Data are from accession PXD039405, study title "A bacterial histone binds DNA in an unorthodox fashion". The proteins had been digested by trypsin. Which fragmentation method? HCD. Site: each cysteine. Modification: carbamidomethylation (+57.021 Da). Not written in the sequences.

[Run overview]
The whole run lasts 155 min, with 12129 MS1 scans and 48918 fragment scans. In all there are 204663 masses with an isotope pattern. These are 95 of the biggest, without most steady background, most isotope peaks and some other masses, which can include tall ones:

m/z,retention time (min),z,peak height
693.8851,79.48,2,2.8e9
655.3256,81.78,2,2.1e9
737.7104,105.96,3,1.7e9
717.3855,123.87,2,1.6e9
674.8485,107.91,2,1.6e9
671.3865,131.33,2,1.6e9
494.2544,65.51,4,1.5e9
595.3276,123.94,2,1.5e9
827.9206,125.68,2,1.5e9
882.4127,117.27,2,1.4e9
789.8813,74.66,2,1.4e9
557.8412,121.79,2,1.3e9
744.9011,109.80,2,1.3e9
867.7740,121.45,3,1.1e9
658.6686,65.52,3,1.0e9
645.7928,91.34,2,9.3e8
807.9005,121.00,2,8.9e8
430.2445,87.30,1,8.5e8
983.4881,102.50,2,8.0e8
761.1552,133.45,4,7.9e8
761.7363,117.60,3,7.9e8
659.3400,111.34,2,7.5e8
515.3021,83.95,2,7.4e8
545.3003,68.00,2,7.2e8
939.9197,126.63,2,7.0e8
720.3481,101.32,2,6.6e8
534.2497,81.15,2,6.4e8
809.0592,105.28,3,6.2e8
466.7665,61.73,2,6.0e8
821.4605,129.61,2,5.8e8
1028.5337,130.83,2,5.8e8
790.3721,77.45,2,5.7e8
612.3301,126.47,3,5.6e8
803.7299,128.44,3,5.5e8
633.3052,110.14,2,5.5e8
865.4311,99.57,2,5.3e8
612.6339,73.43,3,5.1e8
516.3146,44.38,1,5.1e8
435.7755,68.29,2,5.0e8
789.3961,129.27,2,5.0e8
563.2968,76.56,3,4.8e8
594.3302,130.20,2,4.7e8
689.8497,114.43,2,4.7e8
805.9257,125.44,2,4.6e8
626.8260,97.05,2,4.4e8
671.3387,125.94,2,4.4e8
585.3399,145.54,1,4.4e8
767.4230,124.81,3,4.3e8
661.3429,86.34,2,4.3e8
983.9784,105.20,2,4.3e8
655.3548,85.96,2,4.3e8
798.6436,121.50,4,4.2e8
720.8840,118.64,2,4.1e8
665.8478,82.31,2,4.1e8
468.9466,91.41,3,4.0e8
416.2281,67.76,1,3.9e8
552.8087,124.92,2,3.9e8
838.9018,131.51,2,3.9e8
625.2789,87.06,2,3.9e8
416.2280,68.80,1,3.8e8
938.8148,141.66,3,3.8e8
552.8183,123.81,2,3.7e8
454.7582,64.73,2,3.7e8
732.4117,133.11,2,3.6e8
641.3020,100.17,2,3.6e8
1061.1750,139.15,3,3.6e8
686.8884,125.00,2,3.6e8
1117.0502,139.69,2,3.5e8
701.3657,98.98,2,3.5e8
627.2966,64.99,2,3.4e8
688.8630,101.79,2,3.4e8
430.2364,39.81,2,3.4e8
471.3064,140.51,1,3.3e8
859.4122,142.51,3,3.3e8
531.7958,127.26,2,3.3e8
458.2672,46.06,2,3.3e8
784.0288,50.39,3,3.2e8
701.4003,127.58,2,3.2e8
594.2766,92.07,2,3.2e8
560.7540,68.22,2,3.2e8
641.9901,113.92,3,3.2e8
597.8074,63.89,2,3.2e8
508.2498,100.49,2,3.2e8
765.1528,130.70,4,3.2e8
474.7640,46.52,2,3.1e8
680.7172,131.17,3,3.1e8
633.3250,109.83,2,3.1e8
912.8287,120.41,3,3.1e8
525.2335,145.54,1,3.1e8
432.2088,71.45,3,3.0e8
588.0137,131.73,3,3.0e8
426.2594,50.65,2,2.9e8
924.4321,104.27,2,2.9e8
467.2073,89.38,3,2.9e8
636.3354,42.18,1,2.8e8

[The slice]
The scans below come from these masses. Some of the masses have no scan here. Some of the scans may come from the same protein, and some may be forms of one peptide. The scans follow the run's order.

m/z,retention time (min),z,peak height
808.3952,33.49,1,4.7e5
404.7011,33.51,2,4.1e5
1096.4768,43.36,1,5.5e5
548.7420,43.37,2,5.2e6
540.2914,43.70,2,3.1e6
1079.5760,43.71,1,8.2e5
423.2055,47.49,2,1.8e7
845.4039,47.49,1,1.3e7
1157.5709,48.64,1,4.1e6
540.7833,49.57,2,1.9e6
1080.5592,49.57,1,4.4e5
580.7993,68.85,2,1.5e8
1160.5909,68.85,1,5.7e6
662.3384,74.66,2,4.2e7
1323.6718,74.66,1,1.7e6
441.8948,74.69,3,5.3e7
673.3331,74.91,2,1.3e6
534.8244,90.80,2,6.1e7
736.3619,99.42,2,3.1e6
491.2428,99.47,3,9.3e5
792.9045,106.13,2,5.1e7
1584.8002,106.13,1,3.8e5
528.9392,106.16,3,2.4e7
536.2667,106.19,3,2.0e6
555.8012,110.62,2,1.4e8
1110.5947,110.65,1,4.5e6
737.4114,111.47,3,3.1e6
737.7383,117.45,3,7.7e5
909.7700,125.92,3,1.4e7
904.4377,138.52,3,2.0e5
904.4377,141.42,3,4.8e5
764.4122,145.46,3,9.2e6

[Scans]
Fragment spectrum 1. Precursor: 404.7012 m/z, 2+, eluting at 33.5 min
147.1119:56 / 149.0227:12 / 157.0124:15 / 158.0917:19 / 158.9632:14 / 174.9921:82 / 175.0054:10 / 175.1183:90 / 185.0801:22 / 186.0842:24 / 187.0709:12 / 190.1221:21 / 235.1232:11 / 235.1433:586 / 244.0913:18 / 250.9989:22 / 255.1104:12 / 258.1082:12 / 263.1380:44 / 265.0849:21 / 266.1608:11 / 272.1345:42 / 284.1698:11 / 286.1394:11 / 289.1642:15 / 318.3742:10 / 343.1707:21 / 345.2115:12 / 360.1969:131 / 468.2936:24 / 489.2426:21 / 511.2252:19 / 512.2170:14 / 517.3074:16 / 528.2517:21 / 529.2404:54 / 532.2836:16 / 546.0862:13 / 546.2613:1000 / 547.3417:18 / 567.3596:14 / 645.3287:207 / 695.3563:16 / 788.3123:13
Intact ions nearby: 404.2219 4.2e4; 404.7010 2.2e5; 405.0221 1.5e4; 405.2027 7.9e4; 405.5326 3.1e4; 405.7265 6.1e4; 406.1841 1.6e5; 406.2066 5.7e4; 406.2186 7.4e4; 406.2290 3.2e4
Candidate: YVGEANR
Conf.: near certain
Source protein: Small ribosomal subunit protein uS4A (rpsD1, Q6MJ35)
Identified fragments: 175.1183 y1, 289.1642 y2, 360.1969 y3, 489.2426 y4, 546.2613 y5, 645.3287 y6, 263.1380 b2, 158.0917 y1-NH3, 272.1345 y2-NH3, 343.1707 y3-NH3, 528.2517 y5-H2O, 235.1433 a2, 187.0709 int(GE), 258.1082 int(GEA), 286.1394 int(VGE)

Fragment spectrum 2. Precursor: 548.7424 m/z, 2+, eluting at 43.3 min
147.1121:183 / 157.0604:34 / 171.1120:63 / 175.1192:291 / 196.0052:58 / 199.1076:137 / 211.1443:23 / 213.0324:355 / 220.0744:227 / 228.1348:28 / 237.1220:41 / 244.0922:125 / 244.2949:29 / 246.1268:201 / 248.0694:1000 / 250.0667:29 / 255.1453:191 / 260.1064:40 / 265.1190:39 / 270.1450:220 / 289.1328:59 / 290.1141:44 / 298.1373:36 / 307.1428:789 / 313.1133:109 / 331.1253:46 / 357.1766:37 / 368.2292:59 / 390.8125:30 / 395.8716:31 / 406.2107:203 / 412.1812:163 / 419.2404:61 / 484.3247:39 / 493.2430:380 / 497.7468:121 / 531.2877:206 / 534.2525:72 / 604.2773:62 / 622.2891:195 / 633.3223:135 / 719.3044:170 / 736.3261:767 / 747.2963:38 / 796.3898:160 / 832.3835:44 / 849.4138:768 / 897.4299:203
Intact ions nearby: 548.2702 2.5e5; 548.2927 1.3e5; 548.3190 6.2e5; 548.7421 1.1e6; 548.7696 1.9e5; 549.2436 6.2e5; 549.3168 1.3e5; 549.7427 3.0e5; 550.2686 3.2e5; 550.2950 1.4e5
Candidate: SCINESVCK
Conf.: near certain
Source protein: Small ribosomal subunit protein uS4A (rpsD1, Q6MJ35)
Identified fragments: 147.1121 y1, 307.1428 y2, 406.2107 y3, 493.2430 y4, 622.2891 y5, 736.3261 y6, 849.4138 y7, 248.0694 b2, 289.1328 y2-H2O, 290.1141 y2-NH3, 604.2773 y5-H2O, 719.3044 y6-NH3, 832.3835 y7-NH3, 220.0744 a2, 228.1348 int(IN), 244.0922 int(NE), 260.1064 int(VC), 313.1133 int(NES-H2O), 331.1253 int(NES), 357.1766 int(INE)

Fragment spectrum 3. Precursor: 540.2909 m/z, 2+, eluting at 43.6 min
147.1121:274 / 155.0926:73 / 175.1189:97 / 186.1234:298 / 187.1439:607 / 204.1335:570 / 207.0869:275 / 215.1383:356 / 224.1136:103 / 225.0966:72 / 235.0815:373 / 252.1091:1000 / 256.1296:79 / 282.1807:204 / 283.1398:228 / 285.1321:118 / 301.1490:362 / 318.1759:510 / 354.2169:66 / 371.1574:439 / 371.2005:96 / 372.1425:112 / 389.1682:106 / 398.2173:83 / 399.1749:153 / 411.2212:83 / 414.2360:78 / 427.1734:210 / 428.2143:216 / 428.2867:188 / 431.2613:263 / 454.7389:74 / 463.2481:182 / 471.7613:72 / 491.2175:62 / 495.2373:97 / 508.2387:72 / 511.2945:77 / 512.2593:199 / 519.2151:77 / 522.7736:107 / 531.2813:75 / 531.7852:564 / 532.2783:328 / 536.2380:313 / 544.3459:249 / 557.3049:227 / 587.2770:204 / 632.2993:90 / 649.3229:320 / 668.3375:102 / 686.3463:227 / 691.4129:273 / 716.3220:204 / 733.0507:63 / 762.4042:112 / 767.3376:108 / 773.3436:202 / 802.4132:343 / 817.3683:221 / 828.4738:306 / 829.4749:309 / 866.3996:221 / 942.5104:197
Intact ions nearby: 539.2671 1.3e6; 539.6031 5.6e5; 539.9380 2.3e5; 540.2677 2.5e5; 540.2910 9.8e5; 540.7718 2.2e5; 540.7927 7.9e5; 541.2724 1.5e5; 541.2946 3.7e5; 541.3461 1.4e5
Candidate: HNHFLLNGK
Conf.: near certain
Source protein: Small ribosomal subunit protein uS4A (rpsD1, Q6MJ35)
Identified fragments: 147.1121 y1, 204.1335 y2, 318.1759 y3, 431.2613 y4, 544.3459 y5, 691.4129 y6, 828.4738 y7, 942.5104 y8, 471.7613 y8^2+, 252.1091 b2, 389.1682 b3, 536.2380 b4, 649.3229 b5, 762.4042 b6, 186.1234 y2-H2O, 301.1490 y3-NH3, 414.2360 y4-NH3, 463.2481 y8-NH3^2+, 235.0815 b2-NH3, 371.1574 b3-H2O, 372.1425 b3-NH3, 519.2151 b4-NH3, 632.2993 b5-NH3, 224.1136 a2, 508.2387 a4, 531.2813 precursor-H2O^2+, 285.1321 int(HF), 398.2173 int(HFL), 399.1749 int(NHF), 512.2593 int(NHFL), 829.4749 y7 isotope

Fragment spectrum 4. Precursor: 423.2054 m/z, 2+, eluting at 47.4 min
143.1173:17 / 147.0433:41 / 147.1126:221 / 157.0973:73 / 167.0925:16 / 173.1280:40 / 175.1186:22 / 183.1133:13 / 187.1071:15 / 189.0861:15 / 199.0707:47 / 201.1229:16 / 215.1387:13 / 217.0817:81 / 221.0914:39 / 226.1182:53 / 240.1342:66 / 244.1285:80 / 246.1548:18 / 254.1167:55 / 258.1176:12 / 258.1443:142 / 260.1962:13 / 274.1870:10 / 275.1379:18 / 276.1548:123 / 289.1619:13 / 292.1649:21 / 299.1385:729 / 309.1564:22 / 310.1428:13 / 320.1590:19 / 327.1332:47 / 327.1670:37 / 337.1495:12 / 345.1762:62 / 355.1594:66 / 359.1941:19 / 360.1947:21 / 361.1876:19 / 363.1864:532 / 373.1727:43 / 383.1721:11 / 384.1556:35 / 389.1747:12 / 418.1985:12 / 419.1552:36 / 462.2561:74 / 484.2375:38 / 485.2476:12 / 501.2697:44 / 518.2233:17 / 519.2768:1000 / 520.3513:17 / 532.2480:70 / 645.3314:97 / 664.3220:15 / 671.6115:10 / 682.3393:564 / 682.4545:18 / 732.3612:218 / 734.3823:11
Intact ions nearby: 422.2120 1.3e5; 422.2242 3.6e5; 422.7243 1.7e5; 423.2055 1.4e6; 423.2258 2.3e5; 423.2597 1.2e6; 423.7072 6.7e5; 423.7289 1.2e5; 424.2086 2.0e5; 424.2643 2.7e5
Candidate: YYGVSEK
Conf.: near certain
Source protein: Small ribosomal subunit protein uS4A (rpsD1, Q6MJ35)
Identified fragments: 147.1126 y1, 276.1548 y2, 363.1864 y3, 462.2561 y4, 519.2768 y5, 682.3393 y6, 327.1332 b2, 384.1556 b3, 258.1443 y2-H2O, 345.1762 y3-H2O, 501.2697 y5-H2O, 299.1385 a2, 157.0973 int(GV), 187.1071 int(VS), 189.0861 int(SE-CO), 199.0707 int(SE-H2O), 217.0817 int(SE), 221.0914 int(YG), 226.1182 int(GVS-H2O), 244.1285 int(GVS), 320.1590 int(YGV), 373.1727 int(GVSE)

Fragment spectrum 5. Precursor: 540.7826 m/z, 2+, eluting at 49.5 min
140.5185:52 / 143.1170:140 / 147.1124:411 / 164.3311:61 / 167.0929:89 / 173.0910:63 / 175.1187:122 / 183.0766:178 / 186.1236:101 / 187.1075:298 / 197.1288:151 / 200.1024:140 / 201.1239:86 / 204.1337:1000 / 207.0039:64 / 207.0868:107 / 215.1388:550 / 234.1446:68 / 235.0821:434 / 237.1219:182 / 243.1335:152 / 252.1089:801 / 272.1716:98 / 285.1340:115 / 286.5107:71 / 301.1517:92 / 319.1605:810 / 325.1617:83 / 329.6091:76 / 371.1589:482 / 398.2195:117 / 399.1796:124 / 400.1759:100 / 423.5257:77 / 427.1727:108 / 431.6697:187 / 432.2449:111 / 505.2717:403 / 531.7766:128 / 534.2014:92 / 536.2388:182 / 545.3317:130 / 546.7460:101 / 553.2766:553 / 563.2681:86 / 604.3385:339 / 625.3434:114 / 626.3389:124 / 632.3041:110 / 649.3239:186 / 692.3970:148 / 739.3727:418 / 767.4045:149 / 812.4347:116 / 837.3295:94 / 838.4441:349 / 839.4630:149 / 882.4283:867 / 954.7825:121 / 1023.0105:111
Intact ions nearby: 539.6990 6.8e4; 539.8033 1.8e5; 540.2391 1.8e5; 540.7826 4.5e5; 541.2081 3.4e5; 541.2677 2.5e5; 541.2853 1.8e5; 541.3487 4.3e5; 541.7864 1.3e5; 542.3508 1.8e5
Against scan 3, this peptide measures about 0.98 Da heavier. The peaks in common include that scan's b2, b4, b5, y1 and y2. Shifted by that mass: scan 3's y3 to 319.1605, y4 to 432.2449, y5 to 545.3317, y6 to 692.3970.
Candidate: HNHFLLN[Deamidated]GK
Conf.: near certain
Source protein: Small ribosomal subunit protein uS4A (rpsD1, Q6MJ35)
Identified fragments: 147.1124 y1, 204.1337 y2, 319.1605 y3, 432.2449 y4, 545.3317 y5, 692.3970 y6, 252.1089 b2, 536.2388 b4, 649.3239 b5, 325.1617 b5^2+, 186.1236 y2-H2O, 187.1075 y2-NH3, 301.1517 y3-H2O, 812.4347 y7-NH3, 235.0821 b2-NH3, 371.1589 b3-H2O, 531.7766 precursor-H2O^2+, 285.1340 int(HF), 398.2195 int(HFL), 399.1796 int(NHF)

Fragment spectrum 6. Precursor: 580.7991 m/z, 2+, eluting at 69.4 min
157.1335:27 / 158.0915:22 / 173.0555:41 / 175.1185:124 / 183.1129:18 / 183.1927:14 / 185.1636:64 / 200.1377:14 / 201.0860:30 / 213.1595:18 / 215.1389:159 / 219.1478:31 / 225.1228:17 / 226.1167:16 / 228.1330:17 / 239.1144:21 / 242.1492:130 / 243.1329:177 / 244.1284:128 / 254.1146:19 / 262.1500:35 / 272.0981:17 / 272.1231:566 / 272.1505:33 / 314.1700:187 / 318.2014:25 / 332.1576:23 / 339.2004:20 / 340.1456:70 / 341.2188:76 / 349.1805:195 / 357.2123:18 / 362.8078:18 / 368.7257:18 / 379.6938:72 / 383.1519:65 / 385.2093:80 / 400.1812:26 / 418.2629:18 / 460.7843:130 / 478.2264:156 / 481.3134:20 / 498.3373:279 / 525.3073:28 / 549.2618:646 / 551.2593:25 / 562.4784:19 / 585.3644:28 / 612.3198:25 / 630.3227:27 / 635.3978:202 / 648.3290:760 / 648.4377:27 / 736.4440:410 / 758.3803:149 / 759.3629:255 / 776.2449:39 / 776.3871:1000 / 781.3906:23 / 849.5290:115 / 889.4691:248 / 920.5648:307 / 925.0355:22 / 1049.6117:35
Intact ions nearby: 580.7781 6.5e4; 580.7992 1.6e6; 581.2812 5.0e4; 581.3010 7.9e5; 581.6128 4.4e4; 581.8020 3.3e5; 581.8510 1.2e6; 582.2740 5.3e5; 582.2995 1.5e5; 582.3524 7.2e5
Candidate: GDVIQVAESSR
Conf.: near certain
Source protein: Small ribosomal subunit protein uS4A (rpsD1, Q6MJ35)
Identified fragments: 175.1185 y1, 262.1500 y2, 349.1805 y3, 478.2264 y4, 549.2618 y5, 648.3290 y6, 776.3871 y7, 889.4691 y8, 173.0555 b2, 272.1231 b3, 385.2093 b4, 158.0915 y1-NH3, 332.1576 y3-NH3, 630.3227 y6-H2O, 758.3803 y7-H2O, 759.3629 y7-NH3, 379.6938 y7-H2O^2+, 254.1146 b3-H2O, 244.1284 a3, 357.2123 a4, 185.1636 int(VI-CO), 200.1377 int(QV-CO), 201.0860 int(AE), 213.1595 int(VI), 228.1330 int(QV), 242.1492 int(IQ), 341.2188 int(VIQ)

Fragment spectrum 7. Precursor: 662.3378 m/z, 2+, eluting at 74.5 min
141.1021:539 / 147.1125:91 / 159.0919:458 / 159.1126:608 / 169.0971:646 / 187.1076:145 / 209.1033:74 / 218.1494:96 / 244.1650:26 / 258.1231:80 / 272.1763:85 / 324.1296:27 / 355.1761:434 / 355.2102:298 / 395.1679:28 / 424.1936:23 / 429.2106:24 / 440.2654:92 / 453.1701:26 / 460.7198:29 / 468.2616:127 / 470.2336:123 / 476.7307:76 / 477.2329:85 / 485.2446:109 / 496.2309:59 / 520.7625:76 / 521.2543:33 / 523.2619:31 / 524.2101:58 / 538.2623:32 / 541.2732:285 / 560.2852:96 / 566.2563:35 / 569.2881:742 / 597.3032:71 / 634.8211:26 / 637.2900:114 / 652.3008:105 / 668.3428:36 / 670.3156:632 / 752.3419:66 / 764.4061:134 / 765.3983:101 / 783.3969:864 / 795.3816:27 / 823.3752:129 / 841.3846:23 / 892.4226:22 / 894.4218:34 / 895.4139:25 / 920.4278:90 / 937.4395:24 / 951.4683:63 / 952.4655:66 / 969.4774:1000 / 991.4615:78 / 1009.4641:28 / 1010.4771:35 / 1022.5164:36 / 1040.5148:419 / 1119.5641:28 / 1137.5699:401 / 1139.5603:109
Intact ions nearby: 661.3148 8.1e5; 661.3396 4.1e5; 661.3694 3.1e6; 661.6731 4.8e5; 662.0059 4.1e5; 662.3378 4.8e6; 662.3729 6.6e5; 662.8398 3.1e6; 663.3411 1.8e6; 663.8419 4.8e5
Candidate: SVPAWLEADHAK
Conf.: near certain
Source protein: Small ribosomal subunit protein uS4A (rpsD1, Q6MJ35)
Identified fragments: 147.1125 y1, 218.1494 y2, 355.2102 y3, 470.2336 y4, 670.3156 y6, 485.2446 y8^2+, 1040.5148 y9, 520.7625 y9^2+, 1137.5699 y10, 569.2881 y10^2+, 187.1076 b2, 541.2732 b5, 783.3969 b7, 969.4774 b9, 652.3008 y6-H2O, 476.7307 y8-NH3^2+, 1022.5164 y9-H2O, 1119.5641 y10-H2O, 560.2852 y10-H2O^2+, 169.0971 b2-H2O, 523.2619 b5-H2O, 765.3983 b7-H2O, 951.4683 b9-H2O, 159.1126 a2, 209.1033 int(HA), 258.1231 int(AW), 324.1296 int(ADH), 355.1761 int(PAW), 395.1679 int(ADHA), 429.2106 int(WLE), 453.1701 int(EADH), 468.2616 int(PAWL), 597.3032 int(PAWLE), 668.3428 int(PAWLEA), 159.0919 imm. W, 477.2329 y8-NH3^2+ isotope, 952.4655 b9-H2O isotope

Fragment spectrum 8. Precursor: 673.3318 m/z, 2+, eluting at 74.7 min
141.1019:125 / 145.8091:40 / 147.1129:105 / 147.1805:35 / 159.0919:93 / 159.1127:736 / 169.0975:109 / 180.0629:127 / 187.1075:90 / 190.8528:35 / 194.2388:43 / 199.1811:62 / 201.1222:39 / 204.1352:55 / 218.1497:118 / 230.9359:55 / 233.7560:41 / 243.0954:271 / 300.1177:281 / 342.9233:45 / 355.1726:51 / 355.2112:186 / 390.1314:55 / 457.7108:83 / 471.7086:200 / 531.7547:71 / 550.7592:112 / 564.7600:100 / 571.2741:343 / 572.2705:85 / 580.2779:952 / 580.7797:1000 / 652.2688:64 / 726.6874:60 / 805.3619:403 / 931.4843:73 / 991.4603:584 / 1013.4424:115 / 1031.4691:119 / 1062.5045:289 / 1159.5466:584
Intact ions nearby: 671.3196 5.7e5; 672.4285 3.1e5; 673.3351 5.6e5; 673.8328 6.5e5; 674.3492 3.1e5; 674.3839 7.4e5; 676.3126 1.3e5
Candidate: SVPAWLEADHAK with a sodium ion in place of a proton (+21.982 Da) (unlocalised)
Conf.: toss-up
Source protein: Small ribosomal subunit protein uS4A (rpsD1, Q6MJ35), if the peptide is right
Identified fragments: 147.1129 y1, 218.1497 y2, 355.2112 y3, 1062.5045 y9, 531.7547 y9^2+, 1159.5466 y10, 580.2779 y10^2+, 187.1075 b2, 991.4603 b9, 564.7600 b10^2+, 201.1222 y2-NH3, 571.2741 y10-H2O^2+, 169.0975 b2-H2O, 159.1127 a2, 159.0919 imm. W, 580.7797 y10^2+ isotope

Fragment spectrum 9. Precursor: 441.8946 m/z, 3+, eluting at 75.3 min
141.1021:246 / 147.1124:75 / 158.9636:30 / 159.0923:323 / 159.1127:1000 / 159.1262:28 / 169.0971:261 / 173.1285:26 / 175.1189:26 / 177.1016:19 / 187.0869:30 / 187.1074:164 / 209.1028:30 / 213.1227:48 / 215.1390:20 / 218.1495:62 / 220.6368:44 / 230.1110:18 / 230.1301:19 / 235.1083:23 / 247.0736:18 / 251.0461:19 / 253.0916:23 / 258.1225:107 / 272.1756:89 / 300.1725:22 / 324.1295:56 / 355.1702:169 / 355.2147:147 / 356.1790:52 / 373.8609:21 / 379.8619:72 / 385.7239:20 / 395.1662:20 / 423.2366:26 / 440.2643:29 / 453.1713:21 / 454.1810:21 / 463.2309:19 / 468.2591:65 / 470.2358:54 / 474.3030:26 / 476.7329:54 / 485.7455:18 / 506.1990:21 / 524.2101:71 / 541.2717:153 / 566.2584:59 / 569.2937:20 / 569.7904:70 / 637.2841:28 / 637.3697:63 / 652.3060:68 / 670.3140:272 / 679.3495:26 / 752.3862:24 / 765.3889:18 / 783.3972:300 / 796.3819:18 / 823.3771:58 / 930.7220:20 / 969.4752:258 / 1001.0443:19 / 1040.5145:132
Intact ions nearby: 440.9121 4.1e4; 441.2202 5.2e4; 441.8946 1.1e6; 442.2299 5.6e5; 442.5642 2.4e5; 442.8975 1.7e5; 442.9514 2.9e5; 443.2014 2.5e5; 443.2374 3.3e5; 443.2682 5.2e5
Same neutral mass as scan 7, at another charge. Recurring here: scan 7's b7, b9, y1, y2, y4, y6, y9 and y10^2+.
Candidate: SVPAWLEADHAK
Conf.: near certain
Source protein: Small ribosomal subunit protein uS4A (rpsD1, Q6MJ35)
Identified fragments: 147.1124 y1, 218.1495 y2, 470.2358 y4, 670.3140 y6, 1040.5145 y9, 569.2937 y10^2+, 379.8619 y10^3+, 187.1074 b2, 541.2717 b5, 783.3972 b7, 969.4752 b9, 652.3060 y6-H2O, 476.7329 y8-NH3^2+, 169.0971 b2-H2O, 765.3889 b7-H2O, 159.1127 a2, 209.1028 int(HA), 230.1301 int(AW-CO), 253.0916 int(DH), 258.1225 int(AW), 272.1756 int(WL-CO), 300.1725 int(WL), 324.1295 int(ADH), 395.1662 int(ADHA), 453.1713 int(EADH), 468.2591 int(PAWL), 159.0923 imm. W

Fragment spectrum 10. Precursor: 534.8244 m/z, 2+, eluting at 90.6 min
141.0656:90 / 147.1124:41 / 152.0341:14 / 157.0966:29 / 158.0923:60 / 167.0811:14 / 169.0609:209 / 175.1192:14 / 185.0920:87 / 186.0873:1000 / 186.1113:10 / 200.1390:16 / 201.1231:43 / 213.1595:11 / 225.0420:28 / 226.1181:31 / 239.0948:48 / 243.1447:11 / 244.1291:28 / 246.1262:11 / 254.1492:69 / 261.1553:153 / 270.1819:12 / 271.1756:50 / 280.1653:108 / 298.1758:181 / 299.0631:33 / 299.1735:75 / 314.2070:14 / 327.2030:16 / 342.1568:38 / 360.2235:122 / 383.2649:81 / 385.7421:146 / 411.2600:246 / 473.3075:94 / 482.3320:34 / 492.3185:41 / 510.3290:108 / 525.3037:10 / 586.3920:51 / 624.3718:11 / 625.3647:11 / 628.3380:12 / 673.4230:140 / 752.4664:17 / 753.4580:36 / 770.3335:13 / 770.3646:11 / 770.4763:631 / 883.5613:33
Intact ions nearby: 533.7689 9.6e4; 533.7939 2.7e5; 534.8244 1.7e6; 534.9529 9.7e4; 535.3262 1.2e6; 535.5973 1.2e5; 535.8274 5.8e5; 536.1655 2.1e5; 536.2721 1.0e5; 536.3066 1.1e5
Candidate: ANIPSILVNK
Conf.: likely
Lower-ranked matches: ANIPSIIVNK, long shot
The I/L forms fit the peaks equally well.
Source protein: Small ribosomal subunit protein uS4A (rpsD1, Q6MJ35)
Identified fragments under the best match: 147.1124 y1, 261.1553 y2, 360.2235 y3, 473.3075 y4, 586.3920 y5, 673.4230 y6, 770.4763 y7, 385.7421 y7^2+, 883.5613 y8, 186.0873 b2, 299.1735 b3, 243.1447 y2-H2O, 244.1291 y2-NH3, 752.4664 y7-H2O, 169.0609 b2-NH3, 158.0923 a2, 271.1756 a3, 157.0966 int(PS-CO), 167.0811 int(PS-H2O), 185.0920 int(PS), 201.1231 int(SI), 213.1595 int(LV), 280.1653 int(IPS-H2O), 298.1758 int(IPS), 314.2070 int(SIL), 327.2030 int(LVN), 411.2600 int(IPSI), 510.3290 int(PSILV), 624.3718 int(PSILVN)

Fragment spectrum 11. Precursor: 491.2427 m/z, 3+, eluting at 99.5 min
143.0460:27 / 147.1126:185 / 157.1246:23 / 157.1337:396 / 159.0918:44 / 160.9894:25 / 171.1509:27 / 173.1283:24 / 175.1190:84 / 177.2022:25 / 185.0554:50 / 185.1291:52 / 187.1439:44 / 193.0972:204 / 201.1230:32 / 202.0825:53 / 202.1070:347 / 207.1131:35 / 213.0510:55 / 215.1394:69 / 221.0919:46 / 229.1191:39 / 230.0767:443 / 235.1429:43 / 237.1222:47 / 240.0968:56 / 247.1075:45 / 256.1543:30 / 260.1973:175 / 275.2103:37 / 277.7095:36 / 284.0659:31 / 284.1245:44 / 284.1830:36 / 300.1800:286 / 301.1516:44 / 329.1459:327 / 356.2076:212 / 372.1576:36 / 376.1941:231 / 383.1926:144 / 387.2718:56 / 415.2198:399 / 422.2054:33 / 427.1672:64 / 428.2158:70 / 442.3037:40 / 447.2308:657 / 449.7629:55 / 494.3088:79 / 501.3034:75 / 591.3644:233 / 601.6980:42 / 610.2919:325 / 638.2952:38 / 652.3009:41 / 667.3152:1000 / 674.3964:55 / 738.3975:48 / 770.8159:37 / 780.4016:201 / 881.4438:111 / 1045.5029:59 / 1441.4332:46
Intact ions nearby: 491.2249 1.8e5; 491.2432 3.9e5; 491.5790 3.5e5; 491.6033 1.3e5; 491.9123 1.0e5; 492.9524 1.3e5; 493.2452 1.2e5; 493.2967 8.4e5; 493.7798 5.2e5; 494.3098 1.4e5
Candidate: DNVVYTLGYANSR
Conf.: near certain
Source protein: Small ribosomal subunit protein uS4A (rpsD1, Q6MJ35)
Identified fragments: 175.1190 y1, 376.1941 y3, 447.2308 y4, 610.2919 y5, 667.3152 y6, 780.4016 y7, 881.4438 y8, 230.0767 b2, 329.1459 b3, 428.2158 b4, 213.0510 b2-NH3, 202.0825 a2, 301.1516 a3, 187.1439 int(TL-CO), 193.0972 int(GY-CO), 215.1394 int(TL), 221.0919 int(GY)

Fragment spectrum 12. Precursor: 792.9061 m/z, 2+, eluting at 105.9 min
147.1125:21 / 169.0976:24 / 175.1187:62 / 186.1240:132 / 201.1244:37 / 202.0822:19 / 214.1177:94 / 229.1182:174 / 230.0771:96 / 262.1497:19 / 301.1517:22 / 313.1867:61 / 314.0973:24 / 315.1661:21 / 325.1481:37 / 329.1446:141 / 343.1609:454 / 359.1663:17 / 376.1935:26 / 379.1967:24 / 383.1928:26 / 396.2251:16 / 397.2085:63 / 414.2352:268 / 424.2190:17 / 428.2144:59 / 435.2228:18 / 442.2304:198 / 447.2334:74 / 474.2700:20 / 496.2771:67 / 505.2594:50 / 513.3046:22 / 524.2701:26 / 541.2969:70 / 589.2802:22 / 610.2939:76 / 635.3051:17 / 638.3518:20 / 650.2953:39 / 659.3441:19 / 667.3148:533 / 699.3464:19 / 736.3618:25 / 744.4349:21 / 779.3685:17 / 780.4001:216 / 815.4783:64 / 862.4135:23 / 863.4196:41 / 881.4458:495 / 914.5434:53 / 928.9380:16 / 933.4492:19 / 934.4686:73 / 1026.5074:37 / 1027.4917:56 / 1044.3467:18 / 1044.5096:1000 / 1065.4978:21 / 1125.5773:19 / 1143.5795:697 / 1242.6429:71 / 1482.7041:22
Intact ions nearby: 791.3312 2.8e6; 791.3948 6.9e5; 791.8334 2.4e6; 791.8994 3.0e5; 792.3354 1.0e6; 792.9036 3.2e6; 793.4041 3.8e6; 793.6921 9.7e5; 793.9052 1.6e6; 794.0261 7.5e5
Compared with scan 11, this peptide measures about 113.09 Da heavier. The peaks in common include that scan's y1, y3, y4, y5, y6, y7 and y8. Moved by the same mass: that scan's b2 to 343.1609 (b3 here), b3 to 442.2304 (b4 here), b4 to 541.2969 (b5 here).
Candidate: LDNVVYTLGYANSR
Conf.: near certain
Source protein: Small ribosomal subunit protein uS4A (rpsD1, Q6MJ35)
Identified fragments: 175.1187 y1, 262.1497 y2, 376.1935 y3, 447.2334 y4, 610.2939 y5, 667.3148 y6, 780.4001 y7, 881.4458 y8, 1044.5096 y9, 1143.5795 y10, 1242.6429 y11, 736.3618 y13^2+, 229.1182 b2, 343.1609 b3, 442.2304 b4, 541.2969 b5, 359.1663 y3-NH3, 1026.5074 y9-H2O, 1027.4917 y9-NH3, 1125.5773 y10-H2O, 325.1481 b3-H2O, 424.2190 b4-H2O, 524.2701 b5-NH3, 201.1244 a2, 315.1661 a3, 414.2352 a4, 513.3046 a5, 186.1240 int(NV-CO), 202.0822 int(NS), 214.1177 int(NV), 230.0771 int(DN), 313.1867 int(NVV), 329.1446 int(DNV), 428.2144 int(DNVV), 435.2228 int(YTLG)

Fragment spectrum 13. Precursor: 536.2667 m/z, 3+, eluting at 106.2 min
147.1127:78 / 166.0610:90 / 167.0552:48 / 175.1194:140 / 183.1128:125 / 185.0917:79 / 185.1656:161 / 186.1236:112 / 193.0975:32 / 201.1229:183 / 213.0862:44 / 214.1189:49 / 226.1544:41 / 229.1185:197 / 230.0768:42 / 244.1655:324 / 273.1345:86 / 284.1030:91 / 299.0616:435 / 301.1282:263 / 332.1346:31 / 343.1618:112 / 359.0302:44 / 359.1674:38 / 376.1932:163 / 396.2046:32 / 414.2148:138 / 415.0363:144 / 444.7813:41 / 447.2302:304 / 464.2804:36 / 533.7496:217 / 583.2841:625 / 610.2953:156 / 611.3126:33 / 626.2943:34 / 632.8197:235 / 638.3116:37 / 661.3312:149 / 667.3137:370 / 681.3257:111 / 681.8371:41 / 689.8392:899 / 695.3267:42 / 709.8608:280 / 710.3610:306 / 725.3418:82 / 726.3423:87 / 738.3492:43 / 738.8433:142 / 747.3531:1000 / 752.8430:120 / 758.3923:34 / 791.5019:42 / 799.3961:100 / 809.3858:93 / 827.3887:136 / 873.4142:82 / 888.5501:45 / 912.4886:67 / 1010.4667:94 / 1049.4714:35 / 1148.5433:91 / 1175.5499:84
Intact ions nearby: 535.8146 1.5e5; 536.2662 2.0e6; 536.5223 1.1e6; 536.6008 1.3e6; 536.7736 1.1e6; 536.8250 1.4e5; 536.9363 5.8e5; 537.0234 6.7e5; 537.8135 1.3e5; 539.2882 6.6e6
Candidate: unknown

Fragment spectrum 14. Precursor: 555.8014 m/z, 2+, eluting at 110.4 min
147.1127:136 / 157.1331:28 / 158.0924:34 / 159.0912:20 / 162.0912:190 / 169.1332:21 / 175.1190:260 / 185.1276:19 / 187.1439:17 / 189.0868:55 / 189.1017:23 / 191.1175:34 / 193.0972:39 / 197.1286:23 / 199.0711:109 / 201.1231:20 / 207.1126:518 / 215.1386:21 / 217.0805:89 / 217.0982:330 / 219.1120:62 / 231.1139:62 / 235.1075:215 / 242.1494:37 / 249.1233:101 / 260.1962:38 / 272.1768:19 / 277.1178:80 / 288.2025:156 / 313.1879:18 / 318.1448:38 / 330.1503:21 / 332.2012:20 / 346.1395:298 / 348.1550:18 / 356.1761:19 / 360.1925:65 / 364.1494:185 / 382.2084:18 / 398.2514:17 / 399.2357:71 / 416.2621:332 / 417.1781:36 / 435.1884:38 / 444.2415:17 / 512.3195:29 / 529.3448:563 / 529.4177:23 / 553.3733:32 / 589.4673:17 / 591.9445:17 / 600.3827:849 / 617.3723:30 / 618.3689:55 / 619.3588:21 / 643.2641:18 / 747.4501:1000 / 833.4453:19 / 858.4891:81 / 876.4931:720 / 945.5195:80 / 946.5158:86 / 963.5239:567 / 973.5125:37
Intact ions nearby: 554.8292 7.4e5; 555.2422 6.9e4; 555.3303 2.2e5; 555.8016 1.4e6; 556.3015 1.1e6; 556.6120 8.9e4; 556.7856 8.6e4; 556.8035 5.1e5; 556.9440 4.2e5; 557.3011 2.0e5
Candidate: FSEFALQLR
Conf.: near certain
Source protein: Small ribosomal subunit protein uS4A (rpsD1, Q6MJ35)
Identified fragments: 175.1190 y1, 288.2025 y2, 416.2621 y3, 529.3448 y4, 600.3827 y5, 747.4501 y6, 876.4931 y7, 963.5239 y8, 235.1075 b2, 364.1494 b3, 158.0924 y1-NH3, 398.2514 y3-H2O, 399.2357 y3-NH3, 512.3195 y4-NH3, 858.4891 y7-H2O, 945.5195 y8-H2O, 217.0982 b2-H2O, 346.1395 b3-H2O, 207.1126 a2, 157.1331 int(AL-CO), 185.1276 int(AL), 189.0868 int(SE-CO), 191.1175 int(FA-CO), 199.0711 int(SE-H2O), 217.0805 int(SE), 219.1120 int(FA), 242.1494 int(LQ), 249.1233 int(EF-CO), 277.1178 int(EF), 313.1879 int(ALQ), 348.1550 int(EFA), 435.1884 int(SEFA), 946.5158 y8-H2O isotope

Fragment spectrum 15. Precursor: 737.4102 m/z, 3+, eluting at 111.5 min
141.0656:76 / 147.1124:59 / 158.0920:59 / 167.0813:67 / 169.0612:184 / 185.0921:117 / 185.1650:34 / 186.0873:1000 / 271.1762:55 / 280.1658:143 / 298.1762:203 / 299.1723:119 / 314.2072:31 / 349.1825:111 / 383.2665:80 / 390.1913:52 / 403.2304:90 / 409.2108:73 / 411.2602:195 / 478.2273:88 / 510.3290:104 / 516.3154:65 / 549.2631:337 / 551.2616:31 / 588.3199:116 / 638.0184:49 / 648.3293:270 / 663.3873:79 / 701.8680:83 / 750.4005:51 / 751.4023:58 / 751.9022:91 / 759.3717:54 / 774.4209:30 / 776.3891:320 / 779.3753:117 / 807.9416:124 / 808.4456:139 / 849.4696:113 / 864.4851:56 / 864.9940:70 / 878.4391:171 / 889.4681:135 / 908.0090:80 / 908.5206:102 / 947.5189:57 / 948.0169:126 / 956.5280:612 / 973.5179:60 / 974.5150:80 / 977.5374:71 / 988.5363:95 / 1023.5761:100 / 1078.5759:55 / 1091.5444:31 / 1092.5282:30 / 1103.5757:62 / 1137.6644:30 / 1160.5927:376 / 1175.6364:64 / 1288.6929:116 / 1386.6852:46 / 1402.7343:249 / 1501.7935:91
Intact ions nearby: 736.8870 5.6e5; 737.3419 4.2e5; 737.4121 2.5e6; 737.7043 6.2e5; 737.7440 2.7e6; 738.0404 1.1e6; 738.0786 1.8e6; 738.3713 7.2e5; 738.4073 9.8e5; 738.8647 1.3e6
Against scan 6, this peptide measures about 1049.63 Da heavier. Recurring here: scan 6's y3, y4, y5, y6, y7 and y8.
Candidate: ANIPSILVNKGDVIQVAESSR
Conf.: near certain
Source protein: Small ribosomal subunit protein uS4A (rpsD1, Q6MJ35)
Identified fragments: 349.1825 y3, 478.2273 y4, 549.2631 y5, 648.3293 y6, 776.3891 y7, 889.4681 y8, 988.5363 y9, 1103.5757 y10, 1160.5927 y11, 1288.6929 y12, 1402.7343 y13, 701.8680 y13^2+, 1501.7935 y14, 751.4023 y14^2+, 807.9416 y15^2+, 864.4851 y16^2+, 908.0090 y17^2+, 956.5280 y18^2+, 638.0184 y18^3+, 186.0873 b2, 299.1723 b3, 759.3717 y7-NH3, 947.5189 y18-H2O^2+, 948.0169 y18-NH3^2+, 169.0612 b2-NH3, 158.0920 a2, 271.1762 a3, 167.0813 int(PS-H2O), 185.0921 int(PS), 280.1658 int(IPS-H2O), 298.1762 int(IPS), 314.2072 int(SIL), 411.2602 int(IPSI), 510.3290 int(PSILV), 751.9022 y14^2+ isotope, 808.4456 y15^2+ isotope, 864.9940 y16^2+ isotope

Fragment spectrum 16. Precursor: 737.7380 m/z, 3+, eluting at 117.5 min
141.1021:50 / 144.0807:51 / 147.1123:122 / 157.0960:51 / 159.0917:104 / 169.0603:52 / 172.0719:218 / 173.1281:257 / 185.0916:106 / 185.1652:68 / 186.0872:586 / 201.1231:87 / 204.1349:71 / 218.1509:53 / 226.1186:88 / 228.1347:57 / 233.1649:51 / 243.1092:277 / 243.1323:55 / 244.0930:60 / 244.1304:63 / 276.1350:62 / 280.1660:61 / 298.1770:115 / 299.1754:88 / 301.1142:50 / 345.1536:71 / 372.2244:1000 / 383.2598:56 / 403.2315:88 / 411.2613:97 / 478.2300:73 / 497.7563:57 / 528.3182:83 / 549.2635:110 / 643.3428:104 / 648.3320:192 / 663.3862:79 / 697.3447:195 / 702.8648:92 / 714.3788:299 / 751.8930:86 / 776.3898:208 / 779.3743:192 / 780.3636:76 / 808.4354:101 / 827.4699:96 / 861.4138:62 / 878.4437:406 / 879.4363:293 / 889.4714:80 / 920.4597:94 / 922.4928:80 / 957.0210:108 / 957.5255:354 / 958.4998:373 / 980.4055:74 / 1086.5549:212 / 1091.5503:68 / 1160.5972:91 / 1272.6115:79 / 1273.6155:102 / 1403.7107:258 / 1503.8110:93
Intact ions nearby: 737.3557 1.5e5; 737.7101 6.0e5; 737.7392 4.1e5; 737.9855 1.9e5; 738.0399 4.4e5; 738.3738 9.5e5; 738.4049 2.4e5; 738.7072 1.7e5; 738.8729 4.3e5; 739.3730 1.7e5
Compared with scan 15, this peptide measures about 0.98 Da heavier. Shared peaks include that scan's b2, b3, y4, y5, y6, y7, y8 and y11. Shifted by that mass, divided by the ion's charge: that scan's y13 to 1403.7107, y14^2+ to 751.8930, y15^2+ to 808.4354, y18^2+ to 957.0210.
Candidate: ANIPSILVN[Deamidated]KGDVIQVAESSR
Conf.: near certain
Source protein: Small ribosomal subunit protein uS4A (rpsD1, Q6MJ35)
Identified fragments: 478.2300 y4, 549.2635 y5, 648.3320 y6, 776.3898 y7, 889.4714 y8, 1160.5972 y11, 1403.7107 y13, 751.8930 y14^2+, 808.4354 y15^2+, 957.0210 y18^2+, 186.0872 b2, 299.1754 b3, 169.0603 b2-NH3, 280.1660 int(IPS-H2O), 298.1770 int(IPS), 411.2613 int(IPSI)

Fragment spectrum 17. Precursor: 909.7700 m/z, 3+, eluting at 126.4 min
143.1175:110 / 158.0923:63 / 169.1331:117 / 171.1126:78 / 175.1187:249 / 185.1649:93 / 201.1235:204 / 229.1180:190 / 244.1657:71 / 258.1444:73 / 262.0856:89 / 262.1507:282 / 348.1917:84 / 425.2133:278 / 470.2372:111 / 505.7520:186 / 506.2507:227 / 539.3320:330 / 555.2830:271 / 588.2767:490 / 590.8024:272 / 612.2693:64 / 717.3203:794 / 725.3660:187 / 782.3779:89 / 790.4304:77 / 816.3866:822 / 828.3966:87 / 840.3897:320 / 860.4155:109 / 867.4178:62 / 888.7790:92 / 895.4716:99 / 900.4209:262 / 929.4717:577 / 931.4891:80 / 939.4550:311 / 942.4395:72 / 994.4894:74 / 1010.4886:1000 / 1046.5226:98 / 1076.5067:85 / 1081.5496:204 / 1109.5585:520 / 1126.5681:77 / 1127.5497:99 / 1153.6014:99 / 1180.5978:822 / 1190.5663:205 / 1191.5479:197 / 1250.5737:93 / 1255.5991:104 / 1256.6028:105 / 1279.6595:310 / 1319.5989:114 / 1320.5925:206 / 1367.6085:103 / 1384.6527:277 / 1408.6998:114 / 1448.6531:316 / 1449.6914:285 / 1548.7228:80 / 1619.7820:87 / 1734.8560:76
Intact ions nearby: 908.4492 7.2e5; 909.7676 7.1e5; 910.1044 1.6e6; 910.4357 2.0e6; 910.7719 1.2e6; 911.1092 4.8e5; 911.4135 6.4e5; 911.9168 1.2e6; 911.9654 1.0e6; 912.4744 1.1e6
Candidate: DLPNREDVAVAVEENM[Oxidation]IVEYYSR
Conf.: near certain
Source protein: Small ribosomal subunit protein uS4A (rpsD1, Q6MJ35)
Identified fragments: 175.1187 y1, 262.1507 y2, 425.2133 y3, 588.2767 y4, 717.3203 y5, 816.3866 y6, 929.4717 y7, 1076.5067 y8, 1319.5989 y10, 1448.6531 y11, 229.1180 b2, 725.3660 b6, 840.3897 b7, 939.4550 b8, 1010.4886 b9, 505.7520 b9^2+, 1109.5585 b10, 555.2830 b10^2+, 1180.5978 b11, 590.8024 b11^2+, 1279.6595 b12, 1408.6998 b13, 158.0923 y1-NH3, 1255.5991 y10-CH4SO, 201.1235 a2, 143.1175 int(VA-CO), 171.1126 int(VA), 262.0856 int(NM[Oxidation]), 612.2693 int(PNRED), 506.2507 b9^2+ isotope, 1256.6028 y10-CH4SO isotope

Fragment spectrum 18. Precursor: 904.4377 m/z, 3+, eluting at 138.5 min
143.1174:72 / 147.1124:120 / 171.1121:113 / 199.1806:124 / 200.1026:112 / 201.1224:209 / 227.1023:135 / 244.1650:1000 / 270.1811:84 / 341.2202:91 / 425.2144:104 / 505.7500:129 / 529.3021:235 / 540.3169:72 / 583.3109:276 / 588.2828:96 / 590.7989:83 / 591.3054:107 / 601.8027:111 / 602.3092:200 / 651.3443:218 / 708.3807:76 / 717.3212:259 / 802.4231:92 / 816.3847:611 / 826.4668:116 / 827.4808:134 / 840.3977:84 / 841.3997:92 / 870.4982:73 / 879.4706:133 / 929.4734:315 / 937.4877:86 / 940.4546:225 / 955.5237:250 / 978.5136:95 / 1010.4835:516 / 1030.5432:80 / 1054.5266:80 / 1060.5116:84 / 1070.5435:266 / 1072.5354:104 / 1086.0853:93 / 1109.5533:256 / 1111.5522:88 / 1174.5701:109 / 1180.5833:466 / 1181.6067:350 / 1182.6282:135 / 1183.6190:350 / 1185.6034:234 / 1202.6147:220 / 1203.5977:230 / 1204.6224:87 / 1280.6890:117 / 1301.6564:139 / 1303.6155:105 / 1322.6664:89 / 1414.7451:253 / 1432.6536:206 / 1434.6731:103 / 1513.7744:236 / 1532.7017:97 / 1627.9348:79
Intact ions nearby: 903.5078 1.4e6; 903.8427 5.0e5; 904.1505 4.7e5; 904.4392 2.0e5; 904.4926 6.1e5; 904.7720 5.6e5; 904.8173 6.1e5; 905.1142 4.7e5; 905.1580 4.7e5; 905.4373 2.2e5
Relative to scan 17, this peptide measures about 16.00 Da lighter. Recurring here: scan 17's b10, b11, b11^2+, y3, y4, y5, y6 and y7. Moved by the same mass: scan 17's y8 to 1060.5116, y10 to 1303.6155, y11 to 1432.6536.
Candidate: DLPNREDVAVAVEENMIVEYYSR
Conf.: near certain
Source protein: Small ribosomal subunit protein uS4A (rpsD1, Q6MJ35)
Identified fragments: 425.2144 y3, 588.2828 y4, 717.3212 y5, 816.3847 y6, 929.4734 y7, 1060.5116 y8, 1174.5701 y9, 1303.6155 y10, 1432.6536 y11, 840.3977 b7, 1010.4835 b9, 505.7500 b9^2+, 1109.5533 b10, 1180.5833 b11, 590.7989 b11^2+, 201.1224 a2, 270.1811 int(VAV), 341.2202 int(VAVA), 591.3054 b11^2+ isotope

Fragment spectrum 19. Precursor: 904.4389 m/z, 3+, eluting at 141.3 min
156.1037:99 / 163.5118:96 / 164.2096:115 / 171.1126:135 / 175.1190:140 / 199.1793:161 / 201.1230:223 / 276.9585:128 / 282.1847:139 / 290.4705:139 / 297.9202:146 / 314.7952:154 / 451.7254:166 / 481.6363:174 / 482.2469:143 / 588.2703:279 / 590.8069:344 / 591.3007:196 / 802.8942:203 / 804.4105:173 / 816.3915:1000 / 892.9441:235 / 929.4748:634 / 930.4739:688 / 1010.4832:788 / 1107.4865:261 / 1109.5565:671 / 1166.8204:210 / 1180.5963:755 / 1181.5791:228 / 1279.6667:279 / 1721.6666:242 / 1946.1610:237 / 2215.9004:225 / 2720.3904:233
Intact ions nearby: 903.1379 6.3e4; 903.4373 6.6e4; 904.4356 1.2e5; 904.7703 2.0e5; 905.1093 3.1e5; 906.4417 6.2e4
Same precursor as scan 18, but 3 min later. The peaks in common include scan 18's b9, b10, b11, b11^2+, y4, y6 and y7.
Candidate: DLPNREDVAVAVEENMIVEYYSR
Conf.: very likely
Source protein: Small ribosomal subunit protein uS4A (rpsD1, Q6MJ35)
Identified fragments: 175.1190 y1, 588.2703 y4, 816.3915 y6, 929.4748 y7, 1010.4832 b9, 1109.5565 b10, 1180.5963 b11, 590.8069 b11^2+, 1279.6667 b12, 201.1230 a2, 171.1126 int(VA), 930.4739 y7 isotope

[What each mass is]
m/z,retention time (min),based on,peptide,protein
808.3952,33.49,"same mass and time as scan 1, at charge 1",YVGEANR,rpsD1
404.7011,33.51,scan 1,YVGEANR,rpsD1
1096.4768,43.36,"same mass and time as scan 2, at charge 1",SCINESVCK,rpsD1
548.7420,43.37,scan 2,SCINESVCK,rpsD1
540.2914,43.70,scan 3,HNHFLLNGK,rpsD1
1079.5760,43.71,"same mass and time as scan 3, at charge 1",HNHFLLNGK,rpsD1
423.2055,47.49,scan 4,YYGVSEK,rpsD1
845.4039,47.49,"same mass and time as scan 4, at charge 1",YYGVSEK,rpsD1
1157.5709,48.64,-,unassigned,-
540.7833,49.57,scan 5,HNHFLLN[Deamidated]GK,rpsD1
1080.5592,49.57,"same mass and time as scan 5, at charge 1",HNHFLLN[Deamidated]GK,rpsD1
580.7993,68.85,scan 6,GDVIQVAESSR,rpsD1
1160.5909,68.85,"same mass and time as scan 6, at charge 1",GDVIQVAESSR,rpsD1
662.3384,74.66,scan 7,SVPAWLEADHAK,rpsD1
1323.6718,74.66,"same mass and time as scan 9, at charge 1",SVPAWLEADHAK,rpsD1
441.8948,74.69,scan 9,SVPAWLEADHAK,rpsD1
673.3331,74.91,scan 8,SVPAWLEADHAK + a sodium ion in place of a proton (+21.982 Da) (site open) (only a guess),"rpsD1, if the peptide is right"
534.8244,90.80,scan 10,ANIPSILVNK (I or L uncertain),rpsD1
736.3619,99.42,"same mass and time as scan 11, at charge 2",DNVVYTLGYANSR,rpsD1
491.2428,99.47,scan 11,DNVVYTLGYANSR,rpsD1
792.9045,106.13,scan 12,LDNVVYTLGYANSR,rpsD1
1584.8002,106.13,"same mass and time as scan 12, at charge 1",LDNVVYTLGYANSR,rpsD1
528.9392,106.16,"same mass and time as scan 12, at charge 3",LDNVVYTLGYANSR,rpsD1
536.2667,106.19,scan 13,unassigned,-
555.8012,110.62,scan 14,FSEFALQLR,rpsD1
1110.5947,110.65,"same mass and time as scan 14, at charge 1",FSEFALQLR,rpsD1
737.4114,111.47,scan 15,ANIPSILVNKGDVIQVAESSR,rpsD1
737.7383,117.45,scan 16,ANIPSILVN[Deamidated]KGDVIQVAESSR,rpsD1
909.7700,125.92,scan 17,DLPNREDVAVAVEENM[Oxidation]IVEYYSR,rpsD1
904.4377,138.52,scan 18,DLPNREDVAVAVEENMIVEYYSR,rpsD1
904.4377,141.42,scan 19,DLPNREDVAVAVEENMIVEYYSR,rpsD1
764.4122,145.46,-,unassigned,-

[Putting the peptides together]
- Scans 1, 2, 3, 4, 5, 6, 7, 9, 10, 11, 12, 14, 15, 16, 17, 18 and 19: 12 peptides of Small ribosomal subunit protein uS4A (rpsD1, Q6MJ35). These scans cover residues 2-10, 50-58, 66-72, 77-83, 100-113, 122-130, 132-152, 168-179 and 186-208 of its 208 residues. Scan 8 may belong here too.